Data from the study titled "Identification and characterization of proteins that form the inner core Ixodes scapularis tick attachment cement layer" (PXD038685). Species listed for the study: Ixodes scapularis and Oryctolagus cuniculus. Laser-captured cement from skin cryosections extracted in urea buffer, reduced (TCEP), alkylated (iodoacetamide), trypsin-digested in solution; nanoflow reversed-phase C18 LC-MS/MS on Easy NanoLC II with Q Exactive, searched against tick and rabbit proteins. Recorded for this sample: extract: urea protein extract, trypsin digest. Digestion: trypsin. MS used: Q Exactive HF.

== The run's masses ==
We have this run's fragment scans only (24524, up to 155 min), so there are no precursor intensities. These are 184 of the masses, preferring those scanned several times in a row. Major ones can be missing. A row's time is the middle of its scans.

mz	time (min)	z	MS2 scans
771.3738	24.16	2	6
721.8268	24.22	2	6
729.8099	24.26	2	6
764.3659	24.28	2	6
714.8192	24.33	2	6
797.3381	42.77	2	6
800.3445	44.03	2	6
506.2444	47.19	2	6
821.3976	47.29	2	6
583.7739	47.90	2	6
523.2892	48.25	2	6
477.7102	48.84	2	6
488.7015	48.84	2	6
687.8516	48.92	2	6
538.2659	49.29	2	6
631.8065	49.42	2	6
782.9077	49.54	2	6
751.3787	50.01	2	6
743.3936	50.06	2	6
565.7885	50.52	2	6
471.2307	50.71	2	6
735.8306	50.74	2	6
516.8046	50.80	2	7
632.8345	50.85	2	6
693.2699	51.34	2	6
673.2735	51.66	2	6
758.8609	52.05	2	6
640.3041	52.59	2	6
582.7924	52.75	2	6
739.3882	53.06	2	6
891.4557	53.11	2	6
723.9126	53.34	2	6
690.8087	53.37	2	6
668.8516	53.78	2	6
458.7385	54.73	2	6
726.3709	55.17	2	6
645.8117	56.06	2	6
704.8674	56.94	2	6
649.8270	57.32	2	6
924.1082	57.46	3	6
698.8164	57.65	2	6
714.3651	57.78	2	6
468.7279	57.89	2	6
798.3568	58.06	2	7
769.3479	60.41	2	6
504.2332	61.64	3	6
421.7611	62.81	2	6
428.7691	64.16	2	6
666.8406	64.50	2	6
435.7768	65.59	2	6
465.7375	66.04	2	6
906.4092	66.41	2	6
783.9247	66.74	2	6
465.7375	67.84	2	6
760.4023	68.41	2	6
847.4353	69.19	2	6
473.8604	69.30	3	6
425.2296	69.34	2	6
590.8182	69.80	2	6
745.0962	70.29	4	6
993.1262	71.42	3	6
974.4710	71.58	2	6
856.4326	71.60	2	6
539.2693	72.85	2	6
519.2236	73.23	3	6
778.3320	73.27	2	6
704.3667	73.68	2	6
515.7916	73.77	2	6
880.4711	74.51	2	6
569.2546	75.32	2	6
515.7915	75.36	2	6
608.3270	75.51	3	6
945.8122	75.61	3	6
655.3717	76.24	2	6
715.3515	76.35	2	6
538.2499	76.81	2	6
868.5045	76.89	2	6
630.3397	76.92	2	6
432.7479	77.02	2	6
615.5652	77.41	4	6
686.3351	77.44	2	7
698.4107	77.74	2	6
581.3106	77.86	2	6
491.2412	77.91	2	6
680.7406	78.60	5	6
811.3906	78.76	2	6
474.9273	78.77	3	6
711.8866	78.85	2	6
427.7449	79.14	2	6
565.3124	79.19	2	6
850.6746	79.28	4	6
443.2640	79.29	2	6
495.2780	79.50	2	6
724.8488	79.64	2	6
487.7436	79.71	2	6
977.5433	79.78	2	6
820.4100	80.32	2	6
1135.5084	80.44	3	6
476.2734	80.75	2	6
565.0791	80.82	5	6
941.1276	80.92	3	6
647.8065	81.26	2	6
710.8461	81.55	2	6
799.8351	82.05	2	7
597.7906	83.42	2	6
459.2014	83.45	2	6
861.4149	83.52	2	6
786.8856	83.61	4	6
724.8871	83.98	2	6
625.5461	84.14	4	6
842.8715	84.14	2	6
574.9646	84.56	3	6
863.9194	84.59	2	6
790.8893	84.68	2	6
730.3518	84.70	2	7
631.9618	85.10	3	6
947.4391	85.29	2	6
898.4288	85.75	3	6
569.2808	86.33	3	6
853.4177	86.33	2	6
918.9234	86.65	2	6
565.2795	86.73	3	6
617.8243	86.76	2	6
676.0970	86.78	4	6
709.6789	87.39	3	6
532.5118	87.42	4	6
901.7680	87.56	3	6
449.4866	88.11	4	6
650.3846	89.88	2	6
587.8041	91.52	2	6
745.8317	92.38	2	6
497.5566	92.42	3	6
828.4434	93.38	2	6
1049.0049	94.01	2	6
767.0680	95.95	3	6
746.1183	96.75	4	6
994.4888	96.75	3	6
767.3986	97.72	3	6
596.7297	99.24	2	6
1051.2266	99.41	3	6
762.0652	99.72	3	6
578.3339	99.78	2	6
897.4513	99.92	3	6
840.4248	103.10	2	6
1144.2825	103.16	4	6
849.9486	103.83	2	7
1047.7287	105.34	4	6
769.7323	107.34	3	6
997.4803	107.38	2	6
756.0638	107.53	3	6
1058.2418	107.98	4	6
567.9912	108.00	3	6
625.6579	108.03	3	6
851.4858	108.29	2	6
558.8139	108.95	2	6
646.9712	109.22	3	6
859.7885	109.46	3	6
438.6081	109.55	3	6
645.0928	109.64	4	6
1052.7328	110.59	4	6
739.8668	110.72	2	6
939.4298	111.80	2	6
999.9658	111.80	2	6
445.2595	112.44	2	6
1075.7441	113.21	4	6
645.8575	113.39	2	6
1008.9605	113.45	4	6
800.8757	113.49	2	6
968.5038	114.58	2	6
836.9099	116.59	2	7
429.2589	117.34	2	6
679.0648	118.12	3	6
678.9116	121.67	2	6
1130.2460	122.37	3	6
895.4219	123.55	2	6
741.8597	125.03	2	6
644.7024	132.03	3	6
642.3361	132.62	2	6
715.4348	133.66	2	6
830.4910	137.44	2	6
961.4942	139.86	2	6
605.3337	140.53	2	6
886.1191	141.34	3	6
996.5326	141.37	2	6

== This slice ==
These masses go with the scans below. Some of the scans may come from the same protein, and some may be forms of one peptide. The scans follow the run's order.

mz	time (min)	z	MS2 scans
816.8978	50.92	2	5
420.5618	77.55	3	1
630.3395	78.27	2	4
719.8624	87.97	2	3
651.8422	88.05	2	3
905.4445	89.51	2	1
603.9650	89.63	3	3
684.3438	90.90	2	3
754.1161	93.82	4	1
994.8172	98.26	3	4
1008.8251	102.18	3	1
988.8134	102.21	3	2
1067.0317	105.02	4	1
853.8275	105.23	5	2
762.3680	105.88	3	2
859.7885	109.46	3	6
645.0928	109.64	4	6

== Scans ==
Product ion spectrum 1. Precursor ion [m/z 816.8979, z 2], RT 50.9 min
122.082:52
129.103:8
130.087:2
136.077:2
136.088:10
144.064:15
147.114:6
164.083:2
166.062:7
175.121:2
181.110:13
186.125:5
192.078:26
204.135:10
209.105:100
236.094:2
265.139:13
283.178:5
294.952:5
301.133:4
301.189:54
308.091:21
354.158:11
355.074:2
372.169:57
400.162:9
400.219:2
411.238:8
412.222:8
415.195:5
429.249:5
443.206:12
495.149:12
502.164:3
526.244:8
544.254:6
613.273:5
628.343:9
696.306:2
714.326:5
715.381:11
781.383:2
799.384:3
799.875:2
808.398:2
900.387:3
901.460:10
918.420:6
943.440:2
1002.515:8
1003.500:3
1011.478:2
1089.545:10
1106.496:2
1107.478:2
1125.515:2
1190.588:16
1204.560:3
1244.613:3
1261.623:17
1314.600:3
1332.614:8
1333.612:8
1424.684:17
Possible sequences:
- AHYATSTWSAQQPGK [confident]
Ion assignments: 129.10 is y1-H2O, 130.09 is y1-NH3, 136.08 is immonium Y, 147.11 is y1, 181.11 is a2, 186.13 is y2-H2O, 204.14 is y2, 209.11 is b2, 283.18 is y3-H2O, 301.13 is internal HY, 301.19 is y3, 354.16 is b3-H2O, 372.17 is b3, 411.24 is y4-H2O, 412.22 is y4-NH3, 415.20 is internal SAQQ, 429.25 is y4, 443.21 is b4, 526.24 is b5-H2O, 544.25 is b5, 613.27 is b6-H2O, 628.34 is y6, 714.33 is b7-H2O, 715.38 is y7, 781.38 is y14²⁺, 901.46 is y8, 918.42 is b8, 1002.52 is y9, 1089.55 is y10, 1190.59 is y11, 1204.56 is b11, 1244.61 is y12-NH3, 1261.62 is y12, 1314.60 is b12-H2O, 1332.61 is b12, 1333.61 is b12 isotope, 1424.68 is y13

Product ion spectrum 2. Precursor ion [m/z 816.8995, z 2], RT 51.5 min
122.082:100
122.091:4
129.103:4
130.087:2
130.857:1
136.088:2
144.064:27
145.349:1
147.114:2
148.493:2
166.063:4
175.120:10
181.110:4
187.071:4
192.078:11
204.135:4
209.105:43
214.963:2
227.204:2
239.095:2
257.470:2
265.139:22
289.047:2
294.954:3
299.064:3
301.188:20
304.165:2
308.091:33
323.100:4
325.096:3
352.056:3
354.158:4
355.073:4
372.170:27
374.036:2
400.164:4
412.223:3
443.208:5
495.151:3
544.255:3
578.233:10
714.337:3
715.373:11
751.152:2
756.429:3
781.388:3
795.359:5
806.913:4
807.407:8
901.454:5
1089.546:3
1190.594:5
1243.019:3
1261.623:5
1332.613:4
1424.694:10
Same precursor as scan 1. Recurring here: that scan's y3, y7, y8, y10, y11, y12, y13 and y14²⁺.
Possible sequences:
- AHYATSTWSAQQPGK [confident]
Ion assignments: 129.10 is y1-H2O, 130.09 is y1-NH3, 147.11 is y1, 181.11 is a2, 204.14 is y2, 209.11 is b2, 301.19 is y3, 354.16 is b3-H2O, 372.17 is b3, 412.22 is y4-NH3, 443.21 is b4, 544.26 is b5, 714.34 is b7-H2O, 715.37 is y7, 781.39 is y14²⁺, 901.45 is y8, 1089.55 is y10, 1190.59 is y11, 1261.62 is y12, 1332.61 is b12, 1424.69 is y13

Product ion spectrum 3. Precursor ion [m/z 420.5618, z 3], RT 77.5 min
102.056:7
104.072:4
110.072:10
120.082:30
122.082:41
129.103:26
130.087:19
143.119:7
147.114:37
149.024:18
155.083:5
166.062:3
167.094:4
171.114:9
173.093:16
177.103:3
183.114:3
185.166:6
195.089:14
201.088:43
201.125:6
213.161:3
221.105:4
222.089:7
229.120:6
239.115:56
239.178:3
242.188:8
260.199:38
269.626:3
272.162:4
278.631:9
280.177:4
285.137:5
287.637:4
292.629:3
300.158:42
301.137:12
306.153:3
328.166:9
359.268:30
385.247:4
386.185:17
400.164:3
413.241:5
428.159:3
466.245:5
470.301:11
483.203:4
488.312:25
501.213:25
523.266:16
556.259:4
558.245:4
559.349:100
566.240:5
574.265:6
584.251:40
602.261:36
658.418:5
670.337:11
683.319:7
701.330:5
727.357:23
Possible sequences:
- THFDTVAEVLK [confident]
Ion assignments: 102.06 is immonium E, 110.07 is immonium H, 120.08 is immonium F, 129.10 is y1-H2O, 130.09 is y1-NH3, 143.12 is internal VA-CO, 147.11 is y1, 171.11 is internal VA, 173.09 is internal AE-CO, 183.11 is internal TV-H2O, 185.17 is internal VL-CO, 201.09 is internal AE, 201.13 is internal TV, 213.16 is internal VL, 221.11 is b2-H2O, 229.12 is internal EV, 239.12 is b2, 242.19 is y2-H2O, 260.20 is y2, 272.16 is internal TVA, 280.18 is y5²⁺, 285.14 is internal HF, 292.63 is b5-H2O²⁺, 300.16 is internal VAE, 359.27 is y3, 386.19 is b3, 400.16 is internal HFD, 413.24 is internal AEVL, 470.30 is y4-H2O, 483.20 is b4-H2O, 488.31 is y4, 501.21 is b4, 559.35 is y5, 574.27 is a5, 584.25 is b5-H2O, 602.26 is b5, 658.42 is y6, 683.32 is b6-H2O, 701.33 is b6

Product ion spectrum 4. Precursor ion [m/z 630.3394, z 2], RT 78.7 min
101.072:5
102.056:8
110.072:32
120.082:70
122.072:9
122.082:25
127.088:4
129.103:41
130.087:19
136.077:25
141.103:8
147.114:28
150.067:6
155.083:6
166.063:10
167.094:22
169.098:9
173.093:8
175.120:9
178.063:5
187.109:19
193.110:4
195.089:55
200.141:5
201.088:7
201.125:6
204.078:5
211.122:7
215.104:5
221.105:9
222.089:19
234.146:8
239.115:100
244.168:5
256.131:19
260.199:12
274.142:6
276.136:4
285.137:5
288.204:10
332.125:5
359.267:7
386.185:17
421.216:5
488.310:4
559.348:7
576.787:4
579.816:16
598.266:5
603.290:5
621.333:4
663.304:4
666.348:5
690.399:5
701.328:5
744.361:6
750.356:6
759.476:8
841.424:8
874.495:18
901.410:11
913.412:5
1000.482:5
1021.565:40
The same neutral mass as scan 3, at another charge. Shared peaks include scan 3's b2, b3, b6, y1, y2, y3, y4 and y5.
Possible sequences:
- THFDTVAEVLK [confident]
Ion assignments: 102.06 is immonium E, 110.07 is immonium H, 120.08 is immonium F, 129.10 is y1-H2O, 130.09 is y1-NH3, 147.11 is y1, 173.09 is internal AE-CO, 201.09 is internal AE, 201.13 is internal TV, 211.12 is a2, 221.11 is b2-H2O, 239.12 is b2, 260.20 is y2, 285.14 is internal HF, 359.27 is y3, 386.19 is b3, 488.31 is y4, 559.35 is y5, 579.82 is y10²⁺, 621.33 is p-H2O²⁺, 701.33 is b6, 874.50 is y8, 901.41 is b8, 1000.48 is b9, 1021.57 is y9

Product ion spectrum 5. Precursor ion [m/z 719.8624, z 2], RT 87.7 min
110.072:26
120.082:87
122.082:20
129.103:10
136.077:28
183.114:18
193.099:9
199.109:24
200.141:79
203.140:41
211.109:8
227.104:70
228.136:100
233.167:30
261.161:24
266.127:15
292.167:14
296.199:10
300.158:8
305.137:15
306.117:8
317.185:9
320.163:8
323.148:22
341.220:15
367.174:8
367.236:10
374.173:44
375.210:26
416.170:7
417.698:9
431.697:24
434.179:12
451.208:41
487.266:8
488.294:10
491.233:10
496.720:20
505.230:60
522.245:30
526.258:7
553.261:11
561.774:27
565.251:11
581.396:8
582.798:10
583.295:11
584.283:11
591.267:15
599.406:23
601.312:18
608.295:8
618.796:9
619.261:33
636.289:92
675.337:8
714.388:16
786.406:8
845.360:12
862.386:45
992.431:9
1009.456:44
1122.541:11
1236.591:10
Possible sequences:
- ANHQANPEFLNLA [confident]
Ion assignments: 110.07 is immonium H, 120.08 is immonium F, 199.11 is internal PE-CO, 200.14 is internal LN-CO, 203.14 is y2, 227.10 is internal PE, 228.14 is internal LN, 233.17 is internal FL-CO, 261.16 is internal FL, 266.13 is internal HQ, 300.16 is y3-NH3, 305.14 is b3-H2O, 317.19 is y3, 323.15 is b3, 341.22 is internal LNL, 367.17 is b7²⁺, 374.17 is internal PEF, 431.70 is b8²⁺, 434.18 is b4-NH3, 451.21 is b4, 488.29 is internal FLNL, 496.72 is b9-NH3²⁺, 505.23 is b9²⁺, 522.25 is b5, 553.26 is b10-NH3²⁺, 561.77 is b10²⁺, 608.30 is a6, 618.80 is b11²⁺, 619.26 is b6-NH3, 636.29 is b6, 675.34 is b12²⁺, 714.39 is internal PEFLNL, 786.41 is y7-NH3, 845.36 is b8-NH3, 862.39 is b8, 992.43 is b9-NH3, 1009.46 is b9, 1122.54 is b10, 1236.59 is b11

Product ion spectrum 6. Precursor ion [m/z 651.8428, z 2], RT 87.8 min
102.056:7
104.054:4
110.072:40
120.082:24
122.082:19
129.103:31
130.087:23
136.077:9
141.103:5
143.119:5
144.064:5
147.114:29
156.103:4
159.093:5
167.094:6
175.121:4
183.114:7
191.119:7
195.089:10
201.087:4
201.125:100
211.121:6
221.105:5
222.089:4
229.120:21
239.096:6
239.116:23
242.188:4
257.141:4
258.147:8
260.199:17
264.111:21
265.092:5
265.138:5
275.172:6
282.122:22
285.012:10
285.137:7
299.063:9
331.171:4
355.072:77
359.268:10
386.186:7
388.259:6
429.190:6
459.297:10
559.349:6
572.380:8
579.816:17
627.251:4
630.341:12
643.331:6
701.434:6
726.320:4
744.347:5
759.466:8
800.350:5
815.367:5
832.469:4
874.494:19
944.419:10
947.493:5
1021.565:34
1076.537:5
Compared with scan 4, this peptide measures about 43.01 Da heavier. Shared peaks include that scan's y1, y2, y3, y5, y8, y9 and y10²⁺. Moved by the same mass: scan 4's b2 to 282.12, b3 to 429.19, b8 to 944.42.
Possible sequences:
- [+43.0058]-THFDTVAEVLK [fairly confident]
Ion assignments: 102.06 is immonium E, 110.07 is immonium H, 120.08 is immonium F, 129.10 is y1-H2O, 130.09 is y1-NH3, 147.11 is y1, 242.19 is y2-H2O, 260.20 is y2, 264.11 is b2-H2O, 282.12 is b2, 359.27 is y3, 429.19 is b3, 559.35 is y5, 579.82 is y10²⁺, 627.25 is b5-H2O, 643.33 is p-NH3²⁺, 726.32 is b6-H2O, 759.47 is y7, 815.37 is b7, 874.49 is y8, 944.42 is b8, 1021.57 is y9

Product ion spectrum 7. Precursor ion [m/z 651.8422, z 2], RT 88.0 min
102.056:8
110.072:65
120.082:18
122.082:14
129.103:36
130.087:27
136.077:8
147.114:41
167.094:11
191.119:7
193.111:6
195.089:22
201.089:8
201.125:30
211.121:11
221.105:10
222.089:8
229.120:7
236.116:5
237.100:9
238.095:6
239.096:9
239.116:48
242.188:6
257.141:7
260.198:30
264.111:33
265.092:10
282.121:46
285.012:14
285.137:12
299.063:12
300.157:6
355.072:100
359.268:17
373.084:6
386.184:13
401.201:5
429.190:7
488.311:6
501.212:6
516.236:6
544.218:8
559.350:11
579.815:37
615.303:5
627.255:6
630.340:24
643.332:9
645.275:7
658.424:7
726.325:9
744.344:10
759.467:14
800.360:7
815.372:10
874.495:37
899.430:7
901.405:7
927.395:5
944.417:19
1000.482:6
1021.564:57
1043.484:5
Same precursor as scan 6 and at about the same time. Shared peaks include scan 6's y1, y2, y3, y5, y7, y8, y9 and y10²⁺.
Possible sequences:
- [+43.0058]-THFDTVAEVLK [fairly confident]
Ion assignments: 102.06 is immonium E, 110.07 is immonium H, 120.08 is immonium F, 129.10 is y1-H2O, 130.09 is y1-NH3, 147.11 is y1, 201.09 is internal AE, 201.13 is internal TV, 229.12 is internal EV, 242.19 is y2-H2O, 257.14 is internal HF-CO, 260.20 is y2, 264.11 is b2-H2O, 282.12 is b2, 285.14 is internal HF, 300.16 is internal VAE, 359.27 is y3, 429.19 is b3, 488.31 is y4, 501.21 is internal HFDT, 544.22 is b4, 559.35 is y5, 579.82 is y10²⁺, 627.26 is b5-H2O, 643.33 is p-NH3²⁺, 658.42 is y6, 726.33 is b6-H2O, 759.47 is y7, 815.37 is b7, 874.50 is y8, 944.42 is b8, 1021.56 is y9, 1043.48 is b9

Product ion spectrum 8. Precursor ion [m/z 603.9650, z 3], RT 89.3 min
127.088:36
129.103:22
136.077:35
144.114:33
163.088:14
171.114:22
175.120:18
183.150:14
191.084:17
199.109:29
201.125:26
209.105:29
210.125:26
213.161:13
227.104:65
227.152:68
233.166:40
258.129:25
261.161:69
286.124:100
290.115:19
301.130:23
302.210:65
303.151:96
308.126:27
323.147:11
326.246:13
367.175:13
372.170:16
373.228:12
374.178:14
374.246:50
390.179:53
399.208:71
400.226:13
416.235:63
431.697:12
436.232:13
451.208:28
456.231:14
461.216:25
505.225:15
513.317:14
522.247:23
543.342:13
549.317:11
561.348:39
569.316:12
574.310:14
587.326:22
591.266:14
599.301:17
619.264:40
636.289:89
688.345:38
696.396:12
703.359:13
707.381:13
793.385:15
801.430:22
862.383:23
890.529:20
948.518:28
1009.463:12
Relative to scan 5, this peptide measures about 371.16 Da heavier. Shared peaks include that scan's b4, b5, b6, b7²⁺, b8, b8²⁺, b9 and b9²⁺. Shifted by that mass: that scan's y2 to 574.31 (y5 here), y3 to 688.35 (y6 here).
Possible sequences:
- ANHQANPEFLNLAHYA [confident]
Ion assignments: 136.08 is immonium Y, 323.15 is b3, 367.18 is b7²⁺, 372.17 is y3-H2O, 390.18 is y3, 431.70 is b8²⁺, 436.23 is internal NLAH, 451.21 is b4, 461.22 is y4, 505.23 is b9²⁺, 522.25 is b5, 574.31 is y5, 619.26 is b6-NH3, 636.29 is b6, 688.35 is y6, 801.43 is y7, 862.38 is b8, 1009.46 is b9

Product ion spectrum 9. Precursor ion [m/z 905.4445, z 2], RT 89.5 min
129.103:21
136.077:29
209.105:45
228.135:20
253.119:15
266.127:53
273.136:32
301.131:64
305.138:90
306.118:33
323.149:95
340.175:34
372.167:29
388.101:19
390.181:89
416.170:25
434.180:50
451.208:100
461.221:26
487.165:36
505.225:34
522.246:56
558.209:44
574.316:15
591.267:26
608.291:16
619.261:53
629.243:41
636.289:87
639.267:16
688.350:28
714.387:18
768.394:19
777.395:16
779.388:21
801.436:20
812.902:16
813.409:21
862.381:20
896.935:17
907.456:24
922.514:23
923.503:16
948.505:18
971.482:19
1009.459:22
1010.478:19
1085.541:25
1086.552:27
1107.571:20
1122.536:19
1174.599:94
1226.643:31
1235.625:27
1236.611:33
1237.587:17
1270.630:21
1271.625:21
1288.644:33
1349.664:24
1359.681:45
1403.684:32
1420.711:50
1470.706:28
The same neutral mass as scan 8, at another charge and at about the same time. Recurring here: that scan's b6, b8, b9, b9²⁺, y3, y4, y6 and y7.
Possible sequences:
- ANHQANPEFLNLAHYA [confident]
Ion assignments: 136.08 is immonium Y, 209.11 is internal AH, 228.14 is internal LN, 253.12 is y2, 266.13 is internal HQ, 273.14 is internal HY-CO, 301.13 is internal HY, 305.14 is b3-H2O, 306.12 is b3-NH3, 323.15 is b3, 372.17 is y3-H2O, 390.18 is y3, 434.18 is b4-NH3, 451.21 is b4, 461.22 is y4, 505.23 is b9²⁺, 522.25 is b5, 608.29 is a6, 619.26 is b6-NH3, 636.29 is b6, 688.35 is y6, 714.39 is internal PEFLNL, 779.39 is b14²⁺, 801.44 is y7, 812.90 is y14²⁺, 813.41 is y14²⁺ isotope, 862.38 is b8, 896.94 is p-NH3²⁺, 948.51 is y8, 1009.46 is b9, 1122.54 is b10, 1174.60 is y10, 1270.63 is y11-H2O, 1271.63 is y11-NH3, 1288.64 is y11, 1349.66 is b12, 1359.68 is y12, 1403.68 is b13-NH3, 1420.71 is b13, 1470.71 is y13-NH3

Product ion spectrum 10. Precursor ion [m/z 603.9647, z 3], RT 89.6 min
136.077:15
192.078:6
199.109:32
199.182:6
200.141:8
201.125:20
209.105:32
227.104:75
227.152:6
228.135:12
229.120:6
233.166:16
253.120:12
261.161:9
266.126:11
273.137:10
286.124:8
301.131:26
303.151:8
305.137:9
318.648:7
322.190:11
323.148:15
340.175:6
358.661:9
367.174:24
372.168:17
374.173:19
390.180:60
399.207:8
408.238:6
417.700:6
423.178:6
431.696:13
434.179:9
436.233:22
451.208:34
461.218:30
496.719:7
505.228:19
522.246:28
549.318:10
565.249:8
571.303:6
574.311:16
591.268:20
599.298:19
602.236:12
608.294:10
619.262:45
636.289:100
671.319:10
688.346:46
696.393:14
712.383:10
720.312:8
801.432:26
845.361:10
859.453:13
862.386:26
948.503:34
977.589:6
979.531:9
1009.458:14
The same precursor as scan 8 and at about the same time. The peaks in common include that scan's b8, b8²⁺, b9, b9²⁺, y3, y4, y6 and y7.
Possible sequences:
- ANHQANPEFLNLAHYA [confident]
Ion assignments: 136.08 is immonium Y, 199.11 is internal PE-CO, 200.14 is internal LN-CO, 209.11 is internal AH, 227.10 is internal PE, 228.14 is internal LN, 233.17 is internal FL-CO, 253.12 is y2, 261.16 is internal FL, 266.13 is internal HQ, 273.14 is internal HY-CO, 301.13 is internal HY, 305.14 is b3-H2O, 318.65 is b6²⁺, 322.19 is internal LAH, 323.15 is b3, 358.66 is b7-NH3²⁺, 367.17 is b7²⁺, 372.17 is y3-H2O, 374.17 is internal PEF, 390.18 is y3, 431.70 is b8²⁺, 434.18 is b4-NH3, 436.23 is internal NLAH, 451.21 is b4, 461.22 is y4, 496.72 is b9-NH3²⁺, 505.23 is b9²⁺, 522.25 is b5, 608.29 is a6, 619.26 is b6-NH3, 636.29 is b6, 671.32 is y6-NH3, 688.35 is y6, 801.43 is y7, 845.36 is b8-NH3, 862.39 is b8, 948.50 is y8, 1009.46 is b9

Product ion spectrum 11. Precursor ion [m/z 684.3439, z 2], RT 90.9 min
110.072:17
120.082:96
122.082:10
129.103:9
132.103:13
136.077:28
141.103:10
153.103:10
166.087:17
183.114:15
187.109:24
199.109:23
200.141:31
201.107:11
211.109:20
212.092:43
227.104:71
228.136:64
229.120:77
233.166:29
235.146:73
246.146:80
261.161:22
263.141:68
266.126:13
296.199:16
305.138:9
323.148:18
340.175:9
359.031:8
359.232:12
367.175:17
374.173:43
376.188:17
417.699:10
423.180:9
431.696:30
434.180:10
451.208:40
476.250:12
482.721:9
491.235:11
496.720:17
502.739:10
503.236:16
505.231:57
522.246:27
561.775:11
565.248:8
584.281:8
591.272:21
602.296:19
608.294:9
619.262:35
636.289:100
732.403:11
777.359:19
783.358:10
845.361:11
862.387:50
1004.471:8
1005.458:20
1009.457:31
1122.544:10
Relative to scan 5, this peptide measures about 71.04 Da lighter. Shared peaks include scan 5's b6, b7²⁺, b8, b8²⁺, b9, b9²⁺, b10 and b10²⁺. Moved by the same mass: that scan's y2 to 132.10 (y1 here), y3 to 246.15 (y2 here).
Possible sequences:
- ANHQANPEFLNL [confident]
Ion assignments: 110.07 is immonium H, 120.08 is immonium F, 132.10 is y1, 199.11 is internal PE-CO, 227.10 is internal PE, 228.14 is y2-H2O, 229.12 is y2-NH3, 233.17 is internal FL-CO, 246.15 is y2, 261.16 is internal FL, 266.13 is internal HQ, 305.14 is b3-H2O, 323.15 is b3, 359.23 is y3, 367.18 is b7²⁺, 374.17 is internal PEF, 423.18 is b8-NH3²⁺, 431.70 is b8²⁺, 434.18 is b4-NH3, 451.21 is b4, 496.72 is b9-NH3²⁺, 505.23 is b9²⁺, 522.25 is b5, 561.78 is b10²⁺, 608.29 is a6, 619.26 is b6-NH3, 636.29 is b6, 732.40 is y6, 845.36 is b8-NH3, 862.39 is b8, 1009.46 is b9, 1122.54 is b10

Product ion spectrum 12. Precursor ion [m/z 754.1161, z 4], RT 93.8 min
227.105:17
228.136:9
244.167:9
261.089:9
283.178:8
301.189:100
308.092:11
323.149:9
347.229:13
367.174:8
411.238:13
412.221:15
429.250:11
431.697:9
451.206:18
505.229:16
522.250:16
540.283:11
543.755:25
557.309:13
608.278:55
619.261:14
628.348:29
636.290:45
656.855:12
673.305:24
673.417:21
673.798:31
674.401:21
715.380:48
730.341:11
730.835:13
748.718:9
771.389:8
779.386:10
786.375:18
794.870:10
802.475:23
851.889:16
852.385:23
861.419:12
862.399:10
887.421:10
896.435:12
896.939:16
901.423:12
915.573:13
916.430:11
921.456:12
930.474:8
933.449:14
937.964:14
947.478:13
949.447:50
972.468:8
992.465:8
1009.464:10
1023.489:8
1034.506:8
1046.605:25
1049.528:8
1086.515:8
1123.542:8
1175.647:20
Against scan 9, the neutral mass is about 1203.56 Da heavier. Recurring here: scan 9's b3, b4, b5, b6, b9, b9²⁺ and b14²⁺.
Possible sequences:
- ANHQANPEFLNLAHYATSTW[+31.9898]SAQQPGK [fairly confident]
Ion assignments: 227.11 is internal PE, 228.14 is internal LN, 283.18 is y3-H2O, 301.19 is y3, 323.15 is b3, 367.17 is b7²⁺, 411.24 is y4-H2O, 412.22 is y4-NH3, 429.25 is y4, 431.70 is b8²⁺, 451.21 is b4, 505.23 is b9²⁺, 522.25 is b5, 540.28 is y5-NH3, 557.31 is y5, 619.26 is b6-NH3, 628.35 is y6, 636.29 is b6, 715.38 is y7, 779.39 is b14²⁺, 862.40 is b23³⁺, 887.42 is b16-H2O²⁺, 896.44 is b16²⁺, 896.94 is b16²⁺ isotope, 916.43 is y8-NH3, 933.45 is y8, 937.96 is b17-H2O²⁺, 1009.46 is b9, 1034.51 is y9

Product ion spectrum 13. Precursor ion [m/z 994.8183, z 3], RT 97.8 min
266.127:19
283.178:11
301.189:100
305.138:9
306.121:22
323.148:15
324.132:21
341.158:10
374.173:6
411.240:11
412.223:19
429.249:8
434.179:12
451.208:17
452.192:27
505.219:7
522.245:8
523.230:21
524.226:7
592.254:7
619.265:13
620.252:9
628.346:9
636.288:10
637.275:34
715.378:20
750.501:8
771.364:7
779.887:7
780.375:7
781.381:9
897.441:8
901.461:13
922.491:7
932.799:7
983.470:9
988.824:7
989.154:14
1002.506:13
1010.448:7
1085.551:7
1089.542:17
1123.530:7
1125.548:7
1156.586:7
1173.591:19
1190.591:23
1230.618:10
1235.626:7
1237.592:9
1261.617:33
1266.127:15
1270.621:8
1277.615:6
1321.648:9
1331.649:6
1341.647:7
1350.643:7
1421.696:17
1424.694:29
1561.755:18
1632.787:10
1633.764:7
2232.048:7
Compared with scan 12, this peptide measures about 31.00 Da lighter. The peaks in common include that scan's y3, y4, y6 and y7.
Possible sequences:
- AN[+0.9840]HQANPEFLNLAHYATSTWSAQQPGK [leaning]
- ANHQ[+0.9840]ANPEFLNLAHYATSTWSAQQPGK [doubtful]
- ANHQAN[+0.9840]PEFLNLAHYATSTWSAQQPGK [doubtful]
The fragments leave the site open.
Ion assignments, assuming the first: 266.13 is internal HQ, 283.18 is y3-H2O, 301.19 is y3, 306.12 is b3-H2O, 324.13 is b3, 374.17 is internal PEF, 411.24 is y4-H2O, 412.22 is y4-NH3, 429.25 is y4, 434.18 is b4-H2O, 451.21 is internal HQAN, 452.19 is b4, 505.22 is b5-H2O, 523.23 is b5, 619.27 is b6-H2O, 620.25 is b6-NH3, 628.35 is y6, 637.28 is b6, 715.38 is y7, 771.36 is b14-NH3²⁺, 779.89 is b14²⁺, 781.38 is y14²⁺, 901.46 is y8, 932.80 is y25³⁺, 988.82 is p-H2O³⁺, 989.15 is p-NH3³⁺, 1002.51 is y9, 1010.45 is b9, 1089.54 is y10, 1123.53 is b10, 1173.59 is y21²⁺, 1190.59 is y11, 1230.62 is y22²⁺, 1261.62 is y12, 1266.13 is y23²⁺, 1277.62 is b23²⁺, 1321.65 is y24-NH3²⁺, 1341.65 is b24²⁺, 1350.64 is b12, 1421.70 is b13, 1424.69 is y13, 1561.76 is y14, 1632.79 is y15

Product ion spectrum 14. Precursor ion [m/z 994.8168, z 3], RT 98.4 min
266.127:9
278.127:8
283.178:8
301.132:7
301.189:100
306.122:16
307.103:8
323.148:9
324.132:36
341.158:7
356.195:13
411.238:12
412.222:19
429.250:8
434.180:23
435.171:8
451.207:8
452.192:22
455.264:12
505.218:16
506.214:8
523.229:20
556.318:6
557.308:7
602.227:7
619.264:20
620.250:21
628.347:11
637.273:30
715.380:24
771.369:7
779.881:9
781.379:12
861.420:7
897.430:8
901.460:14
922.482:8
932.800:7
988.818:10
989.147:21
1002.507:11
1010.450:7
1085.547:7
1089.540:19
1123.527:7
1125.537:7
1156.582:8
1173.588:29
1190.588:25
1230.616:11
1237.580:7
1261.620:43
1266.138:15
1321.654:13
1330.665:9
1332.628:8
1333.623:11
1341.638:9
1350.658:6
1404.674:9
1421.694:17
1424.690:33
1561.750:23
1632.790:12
Relative to scan 12, the neutral mass is about 31.01 Da lighter. Shared peaks include that scan's y3, y4, y5, y6 and y7.
Possible sequences:
- AN[+0.9840]HQANPEFLNLAHYATSTWSAQQPGK [fairly confident]
- ANHQ[+0.9840]ANPEFLNLAHYATSTWSAQQPGK [doubtful]
The fragments leave the site open.
Ion assignments, assuming the first: 266.13 is internal HQ, 283.18 is y3-H2O, 301.13 is internal HY, 301.19 is y3, 306.12 is b3-H2O, 307.10 is b3-NH3, 324.13 is b3, 411.24 is y4-H2O, 412.22 is y4-NH3, 429.25 is y4, 434.18 is b4-H2O, 435.17 is b4-NH3, 451.21 is internal HQAN, 452.19 is b4, 505.22 is b5-H2O, 523.23 is b5, 557.31 is y5, 619.26 is b6-H2O, 620.25 is b6-NH3, 628.35 is y6, 637.27 is b6, 715.38 is y7, 771.37 is b14-NH3²⁺, 779.88 is b14²⁺, 781.38 is y14²⁺, 861.42 is b15²⁺, 901.46 is y8, 932.80 is y25³⁺, 988.82 is p-H2O³⁺, 989.15 is p-NH3³⁺, 1002.51 is y9, 1010.45 is b9, 1089.54 is y10, 1123.53 is b10, 1125.54 is b20-H2O²⁺, 1173.59 is y21²⁺, 1190.59 is y11, 1230.62 is y22²⁺, 1237.58 is b11, 1261.62 is y12, 1266.14 is y23²⁺, 1321.65 is y24-NH3²⁺, 1333.62 is b12-NH3, 1341.64 is b24²⁺, 1350.66 is b12, 1404.67 is b13-NH3, 1421.69 is b13, 1424.69 is y13, 1561.75 is y14, 1632.79 is y15

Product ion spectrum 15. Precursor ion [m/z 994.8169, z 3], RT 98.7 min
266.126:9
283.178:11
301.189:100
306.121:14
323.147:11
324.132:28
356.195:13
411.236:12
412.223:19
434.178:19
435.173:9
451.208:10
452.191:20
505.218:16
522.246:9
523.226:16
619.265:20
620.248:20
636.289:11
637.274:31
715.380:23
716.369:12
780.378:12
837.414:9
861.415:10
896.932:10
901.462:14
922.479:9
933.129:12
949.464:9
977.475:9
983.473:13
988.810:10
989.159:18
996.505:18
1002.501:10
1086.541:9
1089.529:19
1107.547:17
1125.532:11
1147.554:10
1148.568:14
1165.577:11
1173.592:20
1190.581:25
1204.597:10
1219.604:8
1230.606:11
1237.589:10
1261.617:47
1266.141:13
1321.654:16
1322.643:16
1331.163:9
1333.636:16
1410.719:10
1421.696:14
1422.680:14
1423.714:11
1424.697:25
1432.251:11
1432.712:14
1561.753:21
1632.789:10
Same precursor as scan 14 and at about the same time. Recurring here: that scan's y11, y12, y13, y14, y15, y21²⁺, y22²⁺ and y23²⁺.
Possible sequences:
- AN[+0.9840]HQANPEFLNLAHYATSTWSAQQPGK [leaning]
- ANHQAN[+0.9840]PEFLNLAHYATSTWSAQQPGK [doubtful]
The fragments leave the site open.
Ion assignments, assuming the first: 266.13 is internal HQ, 283.18 is y3-H2O, 301.19 is y3, 306.12 is b3-H2O, 324.13 is b3, 411.24 is y4-H2O, 412.22 is y4-NH3, 434.18 is b4-H2O, 435.17 is b4-NH3, 451.21 is internal HQAN, 452.19 is b4, 505.22 is b5-H2O, 523.23 is b5, 619.27 is b6-H2O, 620.25 is b6-NH3, 637.27 is b6, 715.38 is y7, 861.42 is b15²⁺, 896.93 is b16²⁺, 901.46 is y8, 988.81 is p-H2O³⁺, 989.16 is p-NH3³⁺, 1002.50 is y9, 1089.53 is y10, 1125.53 is b20-H2O²⁺, 1173.59 is y21²⁺, 1190.58 is y11, 1230.61 is y22²⁺, 1237.59 is b11, 1261.62 is y12, 1266.14 is y23²⁺, 1321.65 is y24-NH3²⁺, 1333.64 is b12-NH3, 1421.70 is b13, 1424.70 is y13, 1561.75 is y14, 1632.79 is y15

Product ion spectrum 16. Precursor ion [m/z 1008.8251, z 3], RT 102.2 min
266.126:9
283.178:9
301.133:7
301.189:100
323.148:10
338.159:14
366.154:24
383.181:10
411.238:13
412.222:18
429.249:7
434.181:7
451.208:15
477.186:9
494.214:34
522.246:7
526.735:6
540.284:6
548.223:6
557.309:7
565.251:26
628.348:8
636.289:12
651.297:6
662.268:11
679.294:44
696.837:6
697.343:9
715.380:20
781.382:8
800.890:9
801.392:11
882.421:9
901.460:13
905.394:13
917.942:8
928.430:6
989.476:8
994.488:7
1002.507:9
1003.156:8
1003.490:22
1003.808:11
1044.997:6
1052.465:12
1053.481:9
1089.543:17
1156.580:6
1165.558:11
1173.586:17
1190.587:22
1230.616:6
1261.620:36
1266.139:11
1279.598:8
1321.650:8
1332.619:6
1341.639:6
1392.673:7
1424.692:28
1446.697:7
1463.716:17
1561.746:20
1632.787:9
Relative to scan 12, the neutral mass is about 11.02 Da heavier. Recurring here: scan 12's y3, y4, y5, y6 and y7.
Possible sequences:
- [+43.0058]-ANHQANPEFLNLAHYATSTWSAQQPGK [leaning]
Ion assignments: 266.13 is internal HQ, 283.18 is y3-H2O, 301.13 is internal HY, 301.19 is y3, 338.16 is a3, 366.15 is b3, 411.24 is y4-H2O, 412.22 is y4-NH3, 429.25 is y4, 451.21 is internal NHQA, 477.19 is b4-NH3, 494.21 is b4, 526.74 is b9²⁺, 540.28 is y5-NH3, 548.22 is b5-NH3, 557.31 is y5, 565.25 is b5, 628.35 is y6, 651.30 is a6, 662.27 is b6-NH3, 679.29 is b6, 696.84 is b12²⁺, 697.34 is b12²⁺ isotope, 715.38 is y7, 781.38 is y14²⁺, 800.89 is b14²⁺, 801.39 is b14²⁺ isotope, 882.42 is b15²⁺, 901.46 is y8, 905.39 is b8, 917.94 is b16²⁺, 1002.51 is y9, 1003.16 is p-NH3³⁺, 1003.49 is p-NH3³⁺ isotope, 1052.47 is b9, 1089.54 is y10, 1165.56 is b10, 1173.59 is y21²⁺, 1190.59 is y11, 1230.62 is y22²⁺, 1261.62 is y12, 1266.14 is y23²⁺, 1279.60 is b11, 1321.65 is y24-NH3²⁺, 1392.67 is b12, 1424.69 is y13, 1446.70 is b13-NH3, 1463.72 is b13, 1561.75 is y14, 1632.79 is y15

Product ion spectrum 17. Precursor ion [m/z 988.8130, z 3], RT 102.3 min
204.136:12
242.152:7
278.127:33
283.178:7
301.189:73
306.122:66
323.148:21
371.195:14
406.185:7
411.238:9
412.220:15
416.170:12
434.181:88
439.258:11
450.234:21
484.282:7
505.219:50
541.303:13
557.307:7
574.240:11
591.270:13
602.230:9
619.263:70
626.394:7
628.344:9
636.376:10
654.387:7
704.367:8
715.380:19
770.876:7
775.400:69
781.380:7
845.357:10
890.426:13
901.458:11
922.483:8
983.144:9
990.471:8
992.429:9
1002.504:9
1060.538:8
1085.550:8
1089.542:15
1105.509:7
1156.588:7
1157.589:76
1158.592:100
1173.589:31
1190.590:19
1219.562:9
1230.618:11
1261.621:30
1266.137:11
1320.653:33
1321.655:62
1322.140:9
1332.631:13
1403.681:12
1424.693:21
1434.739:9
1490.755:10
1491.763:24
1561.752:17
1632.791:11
Possible sequences:
- ANHQ[-17.0265]ANPEFLNLAHYATSTWSAQQPGK [tentative]
- AN[-17.0265]HQANPEFLNLAHYATSTWSAQQPGK [tentative]
The fragments leave the site open.
Ion assignments, assuming the first: 204.14 is y2, 283.18 is y3-H2O, 301.19 is y3, 306.12 is b3-NH3, 323.15 is b3, 406.19 is a4, 411.24 is y4-H2O, 412.22 is y4-NH3, 416.17 is b4-H2O, 434.18 is b4, 505.22 is b5, 557.31 is y5, 591.27 is a6, 602.23 is b6-NH3, 619.26 is b6, 628.34 is y6, 715.38 is y7, 770.88 is b14²⁺, 781.38 is y14²⁺, 845.36 is b8, 901.46 is y8, 983.14 is p-NH3³⁺, 992.43 is b9, 1002.50 is y9, 1060.54 is y19²⁺, 1089.54 is y10, 1105.51 is b10, 1173.59 is y21²⁺, 1190.59 is y11, 1219.56 is b11, 1230.62 is y22²⁺, 1261.62 is y12, 1266.14 is y23²⁺, 1321.66 is y24²⁺, 1332.63 is b12, 1403.68 is b13, 1424.69 is y13, 1561.75 is y14, 1632.79 is y15

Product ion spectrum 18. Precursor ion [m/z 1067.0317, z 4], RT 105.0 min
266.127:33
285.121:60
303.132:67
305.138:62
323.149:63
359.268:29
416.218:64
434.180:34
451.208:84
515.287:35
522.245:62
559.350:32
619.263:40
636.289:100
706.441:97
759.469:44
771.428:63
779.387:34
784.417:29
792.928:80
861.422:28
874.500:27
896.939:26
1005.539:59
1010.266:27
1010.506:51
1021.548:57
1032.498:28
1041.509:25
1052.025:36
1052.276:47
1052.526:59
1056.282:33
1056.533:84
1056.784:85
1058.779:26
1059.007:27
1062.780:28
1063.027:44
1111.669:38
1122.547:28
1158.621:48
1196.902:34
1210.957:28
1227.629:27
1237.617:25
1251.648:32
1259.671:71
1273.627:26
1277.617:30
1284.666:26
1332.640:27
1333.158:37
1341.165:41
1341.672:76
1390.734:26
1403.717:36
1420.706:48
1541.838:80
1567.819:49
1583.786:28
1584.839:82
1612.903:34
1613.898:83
Possible sequences:
- ANHQANPEFLNLAHYATSTWSAQQPGK[+43.0058]THFDTVAEVLK [doubtful]
Ion assignments: 266.13 is internal HQ, 305.14 is b3-H2O, 323.15 is b3, 359.27 is y3, 434.18 is b4-NH3, 451.21 is b4, 522.25 is b5, 559.35 is y5, 619.26 is b6-NH3, 636.29 is b6, 759.47 is y7, 779.39 is b14²⁺, 784.42 is y14-NH3²⁺, 792.93 is y14²⁺, 874.50 is y8, 1010.51 is y27³⁺, 1032.50 is b19-NH3²⁺, 1062.78 is p-NH3⁴⁺, 1063.03 is p-NH3⁴⁺ isotope, 1122.55 is b10, 1158.62 is y10, 1237.62 is y22²⁺, 1259.67 is y11, 1332.64 is b12-NH3, 1420.71 is b13, 1567.82 is y14-NH3, 1584.84 is y14

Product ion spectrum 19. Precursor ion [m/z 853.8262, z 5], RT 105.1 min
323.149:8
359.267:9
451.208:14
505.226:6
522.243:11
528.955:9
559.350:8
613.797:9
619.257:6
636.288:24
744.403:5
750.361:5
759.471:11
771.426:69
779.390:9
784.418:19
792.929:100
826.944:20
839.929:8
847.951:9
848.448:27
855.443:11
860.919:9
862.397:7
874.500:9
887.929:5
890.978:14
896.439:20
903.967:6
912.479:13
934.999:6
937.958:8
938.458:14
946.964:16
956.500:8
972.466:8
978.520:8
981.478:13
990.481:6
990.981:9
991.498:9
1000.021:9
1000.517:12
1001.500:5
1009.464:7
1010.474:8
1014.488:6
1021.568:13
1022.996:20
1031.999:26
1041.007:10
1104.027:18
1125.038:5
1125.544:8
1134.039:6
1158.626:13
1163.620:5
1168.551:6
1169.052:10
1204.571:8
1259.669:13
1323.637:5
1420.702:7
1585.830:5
Relative to scan 6, this peptide measures about 2962.42 Da heavier. The peaks in common include scan 6's y3, y5, y7, y8 and y9.
Possible sequences:
- ANHQANPEFLNLAHYATSTWSAQQPGK[+43.0058]THFDTVAEVLK [fairly confident]
Ion assignments: 323.15 is b3, 359.27 is y3, 451.21 is b4, 505.23 is b9²⁺, 522.24 is b5, 528.96 is y14³⁺, 559.35 is y5, 619.26 is b6-NH3, 636.29 is b6, 744.40 is y13²⁺, 759.47 is y7, 779.39 is b14²⁺, 784.42 is y14-NH3²⁺, 792.93 is y14²⁺, 847.95 is y15-H2O²⁺, 848.45 is y15-NH3²⁺, 860.92 is b15²⁺, 862.40 is b8, 874.50 is y8, 887.93 is b16-NH3²⁺, 896.44 is b16²⁺, 912.48 is y16-NH3²⁺, 937.96 is b17-H2O²⁺, 938.46 is b17-NH3²⁺, 946.96 is b17²⁺, 956.50 is y17²⁺, 981.48 is b18-H2O²⁺, 990.48 is b18²⁺, 990.98 is b18²⁺ isotope, 991.50 is y18-NH3²⁺, 1000.02 is y18²⁺, 1000.52 is y18²⁺ isotope, 1009.46 is b9, 1010.47 is b9 isotope, 1021.57 is y9, 1032.00 is b19-H2O²⁺, 1041.01 is b19²⁺, 1125.04 is b20-H2O²⁺, 1125.54 is b20-NH3²⁺, 1134.04 is b20²⁺, 1158.63 is y10, 1168.55 is b21-H2O²⁺, 1169.05 is b21-NH3²⁺, 1204.57 is b22-NH3²⁺, 1259.67 is y11, 1420.70 is b13

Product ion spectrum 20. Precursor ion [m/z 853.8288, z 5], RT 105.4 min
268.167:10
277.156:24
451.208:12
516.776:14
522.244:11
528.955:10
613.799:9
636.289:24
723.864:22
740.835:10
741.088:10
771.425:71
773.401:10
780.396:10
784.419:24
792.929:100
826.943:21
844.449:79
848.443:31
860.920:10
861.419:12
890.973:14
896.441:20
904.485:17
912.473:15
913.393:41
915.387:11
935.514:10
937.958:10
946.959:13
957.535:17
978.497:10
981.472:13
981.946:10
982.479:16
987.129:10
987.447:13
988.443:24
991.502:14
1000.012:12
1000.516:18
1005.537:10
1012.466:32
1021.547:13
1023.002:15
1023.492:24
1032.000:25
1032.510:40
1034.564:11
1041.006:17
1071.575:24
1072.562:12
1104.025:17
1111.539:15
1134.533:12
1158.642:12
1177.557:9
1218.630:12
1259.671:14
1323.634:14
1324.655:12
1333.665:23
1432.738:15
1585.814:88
Possible sequences:
- ANHQANPEFLNLAHYATSTWSAQQPGK[+43.0058]THFDTVAEVLK [doubtful]
Ion assignments: 451.21 is b4, 522.24 is b5, 528.96 is y14³⁺, 636.29 is b6, 784.42 is y14-NH3²⁺, 792.93 is y14²⁺, 848.44 is y15-NH3²⁺, 860.92 is b15²⁺, 861.42 is b15²⁺ isotope, 896.44 is b16²⁺, 912.47 is y16-NH3²⁺, 937.96 is b17-H2O²⁺, 946.96 is b17²⁺, 981.47 is b18-H2O²⁺, 991.50 is y18-NH3²⁺, 1000.01 is y18²⁺, 1000.52 is y18²⁺ isotope, 1032.00 is b19-H2O²⁺, 1032.51 is b19-H2O²⁺ isotope, 1041.01 is b19²⁺, 1177.56 is b21²⁺, 1259.67 is y11

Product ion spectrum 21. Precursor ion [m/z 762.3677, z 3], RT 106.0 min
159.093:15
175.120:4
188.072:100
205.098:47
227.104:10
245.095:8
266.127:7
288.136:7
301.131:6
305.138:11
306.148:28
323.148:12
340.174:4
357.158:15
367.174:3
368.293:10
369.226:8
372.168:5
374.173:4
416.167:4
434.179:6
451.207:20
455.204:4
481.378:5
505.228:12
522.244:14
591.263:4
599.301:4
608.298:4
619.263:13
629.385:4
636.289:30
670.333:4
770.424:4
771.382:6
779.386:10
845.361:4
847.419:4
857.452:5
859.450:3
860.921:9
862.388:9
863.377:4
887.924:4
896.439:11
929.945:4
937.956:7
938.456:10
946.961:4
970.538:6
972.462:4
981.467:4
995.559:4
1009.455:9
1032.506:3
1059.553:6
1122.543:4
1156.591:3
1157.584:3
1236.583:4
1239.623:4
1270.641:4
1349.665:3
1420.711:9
Compared with scan 9, this peptide measures about 475.21 Da heavier. Recurring here: that scan's b6, b8, b9, b9²⁺, b10, b12, b13 and b14²⁺.
Possible sequences:
- ANHQANPEFLNLAHYATSTW [confident]
Ion assignments: 159.09 is immonium W, 205.10 is y1, 227.10 is internal PE, 266.13 is internal HQ, 288.14 is y2-H2O, 301.13 is internal HY, 305.14 is b3-H2O, 306.15 is y2, 323.15 is b3, 367.17 is b7²⁺, 372.17 is internal AHY, 374.17 is internal PEF, 434.18 is b4-NH3, 451.21 is b4, 505.23 is b9²⁺, 522.24 is b5, 608.30 is a6, 619.26 is b6-NH3, 636.29 is b6, 779.39 is b14²⁺, 845.36 is b8-NH3, 860.92 is b15²⁺, 862.39 is b8, 887.92 is b16-NH3²⁺, 896.44 is b16²⁺, 937.96 is b17-H2O²⁺, 938.46 is b17-NH3²⁺, 946.96 is b17²⁺, 981.47 is b18-H2O²⁺, 1009.46 is b9, 1122.54 is b10, 1236.58 is b11, 1349.67 is b12, 1420.71 is b13

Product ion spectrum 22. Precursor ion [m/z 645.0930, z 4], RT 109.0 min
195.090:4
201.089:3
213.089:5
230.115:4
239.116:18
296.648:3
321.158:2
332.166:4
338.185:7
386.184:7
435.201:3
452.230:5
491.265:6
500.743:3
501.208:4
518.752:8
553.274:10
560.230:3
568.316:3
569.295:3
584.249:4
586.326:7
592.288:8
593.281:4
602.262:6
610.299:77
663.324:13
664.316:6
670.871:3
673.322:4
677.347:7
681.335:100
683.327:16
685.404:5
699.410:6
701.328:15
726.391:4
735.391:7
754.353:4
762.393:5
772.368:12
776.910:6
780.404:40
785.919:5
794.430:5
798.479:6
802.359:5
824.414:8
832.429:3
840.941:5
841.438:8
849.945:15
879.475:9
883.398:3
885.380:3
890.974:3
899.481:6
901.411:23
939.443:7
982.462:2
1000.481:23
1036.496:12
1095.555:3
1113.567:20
Against scan 4, the neutral mass is about 1317.68 Da heavier. The peaks in common include that scan's b2, b3, b6, b8 and b9.
Possible sequences:
- THFDTVAEVLKVETQVVAGTNYR [confident]
Ion assignments: 201.09 is internal AE, 230.12 is internal TQ, 239.12 is b2, 296.65 is y5-H2O²⁺, 321.16 is y2-NH3, 332.17 is y6-H2O²⁺, 338.19 is y2, 386.18 is b3, 435.20 is y3-NH3, 452.23 is y3, 500.74 is b9²⁺, 501.21 is b4, 553.27 is y4, 584.25 is b5-H2O, 592.29 is y5-H2O, 602.26 is b5, 610.30 is y5, 663.32 is y6-H2O, 664.32 is y6-NH3, 670.87 is b12²⁺, 681.34 is y6, 701.33 is b6, 726.39 is b13-H2O²⁺, 735.39 is b13²⁺, 754.35 is b7-H2O, 762.39 is y7-H2O, 772.37 is b7, 776.91 is b14-H2O²⁺, 780.40 is y7, 785.92 is b14²⁺, 840.94 is b15-H2O²⁺, 841.44 is b15-NH3²⁺, 849.95 is b15²⁺, 879.48 is y8, 883.40 is b8-H2O, 890.97 is b16-NH3²⁺, 899.48 is b16²⁺, 901.41 is b8, 982.46 is b9-H2O, 1000.48 is b9, 1095.56 is b10-H2O, 1113.57 is b10

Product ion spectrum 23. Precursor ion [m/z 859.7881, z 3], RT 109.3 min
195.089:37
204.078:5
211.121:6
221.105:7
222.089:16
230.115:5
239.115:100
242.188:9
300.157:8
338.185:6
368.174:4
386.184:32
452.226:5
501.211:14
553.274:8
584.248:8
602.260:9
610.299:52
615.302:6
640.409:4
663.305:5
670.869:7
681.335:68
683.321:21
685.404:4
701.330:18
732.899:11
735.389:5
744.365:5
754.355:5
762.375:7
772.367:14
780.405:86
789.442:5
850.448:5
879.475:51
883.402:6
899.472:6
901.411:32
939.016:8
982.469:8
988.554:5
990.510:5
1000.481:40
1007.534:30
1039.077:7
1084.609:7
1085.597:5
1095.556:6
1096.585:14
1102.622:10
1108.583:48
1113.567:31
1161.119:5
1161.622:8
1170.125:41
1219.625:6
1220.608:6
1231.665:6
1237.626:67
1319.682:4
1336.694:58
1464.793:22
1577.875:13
Same neutral mass as scan 22, in a different charge state and at about the same time. Recurring here: scan 22's b16²⁺, y2, y3, y4, y5, y6, y7 and y8.
Possible sequences:
- THFDTVAEVLKVETQVVAGTNYR [confident]
Ion assignments: 211.12 is a2, 221.11 is b2-H2O, 230.12 is internal TQ, 239.12 is b2, 242.19 is internal LK, 300.16 is internal VAE, 338.19 is y2, 368.17 is b3-H2O, 386.18 is b3, 452.23 is y3, 501.21 is b4, 553.27 is y4, 584.25 is b5-H2O, 602.26 is b5, 610.30 is y5, 670.87 is b12²⁺, 681.34 is y6, 683.32 is b6-H2O, 701.33 is b6, 732.90 is y13²⁺, 735.39 is b13²⁺, 754.36 is b7-H2O, 772.37 is b7, 780.41 is y7, 789.44 is y14²⁺, 879.48 is y8, 883.40 is b8-H2O, 899.47 is b16²⁺, 901.41 is b8, 939.02 is y17²⁺, 982.47 is b9-H2O, 988.55 is y18²⁺, 990.51 is y9-NH3, 1000.48 is b9, 1007.53 is y9, 1039.08 is y19²⁺, 1095.56 is b10-H2O, 1096.59 is y20²⁺, 1108.58 is y10, 1113.57 is b10, 1161.12 is y21-H2O²⁺, 1161.62 is y21-H2O²⁺ isotope, 1170.13 is y21²⁺, 1219.63 is y11-H2O, 1220.61 is y11-NH3, 1237.63 is y11, 1336.69 is y12, 1464.79 is y13, 1577.88 is y14

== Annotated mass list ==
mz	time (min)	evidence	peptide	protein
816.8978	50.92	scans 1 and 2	AHYATSTWSAQQPGK	IscW_ISCW018603 (or a close relative)
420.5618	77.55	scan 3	THFDTVAEVLK	IscW_ISCW018603
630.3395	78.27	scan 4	THFDTVAEVLK	IscW_ISCW018603
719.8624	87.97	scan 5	ANHQANPEFLNLA	IscW_ISCW018603 (or a close relative)
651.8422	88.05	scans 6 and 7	[+43.0058]-THFDTVAEVLK	IscW_ISCW018603
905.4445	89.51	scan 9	ANHQANPEFLNLAHYA	IscW_ISCW018603 (or a close relative)
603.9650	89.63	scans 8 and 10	ANHQANPEFLNLAHYA	IscW_ISCW018603 (or a close relative)
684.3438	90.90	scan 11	ANHQANPEFLNL	IscW_ISCW018603 (or a close relative)
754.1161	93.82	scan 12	ANHQANPEFLNLAHYATSTW[+31.9898]SAQQPGK	IscW_ISCW018603 (or a close relative)
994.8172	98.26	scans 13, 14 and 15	AN[+0.9840]HQANPEFLNLAHYATSTWSAQQPGK (site uncertain)	IscW_ISCW018603 (or a close relative)
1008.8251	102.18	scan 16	[+43.0058]-ANHQANPEFLNLAHYATSTWSAQQPGK (uncertain)	IscW_ISCW018603 (or a close relative), if the peptide is right
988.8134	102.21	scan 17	ANHQ[-17.0265]ANPEFLNLAHYATSTWSAQQPGK (site uncertain)	IscW_ISCW018603 (or a close relative)
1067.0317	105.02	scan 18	ANHQANPEFLNLAHYATSTWSAQQPGK[+43.0058]THFDTVAEVLK (only a guess)	IscW_ISCW018603, if the peptide is right
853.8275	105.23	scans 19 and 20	ANHQANPEFLNLAHYATSTWSAQQPGK[+43.0058]THFDTVAEVLK	IscW_ISCW018603
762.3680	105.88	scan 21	ANHQANPEFLNLAHYATSTW	IscW_ISCW018603 (or a close relative)
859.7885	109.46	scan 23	THFDTVAEVLKVETQVVAGTNYR	IscW_ISCW018603
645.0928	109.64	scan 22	THFDTVAEVLKVETQVVAGTNYR	IscW_ISCW018603

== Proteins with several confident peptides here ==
- Scans 1, 2, 3, 4, 5, 6, 7, 8, 9, 10, 11, 12, 13, 14, 15, 17, 19, 21, 22 and 23: 9 peptides of Salivary cystatin-L (IscW_ISCW018603, B7PKZ2). These scans cover residues 30-79 of its 133 residues. 6 of the peptides could also come from a close relative. Scans 16, 18 and 20 may belong here too.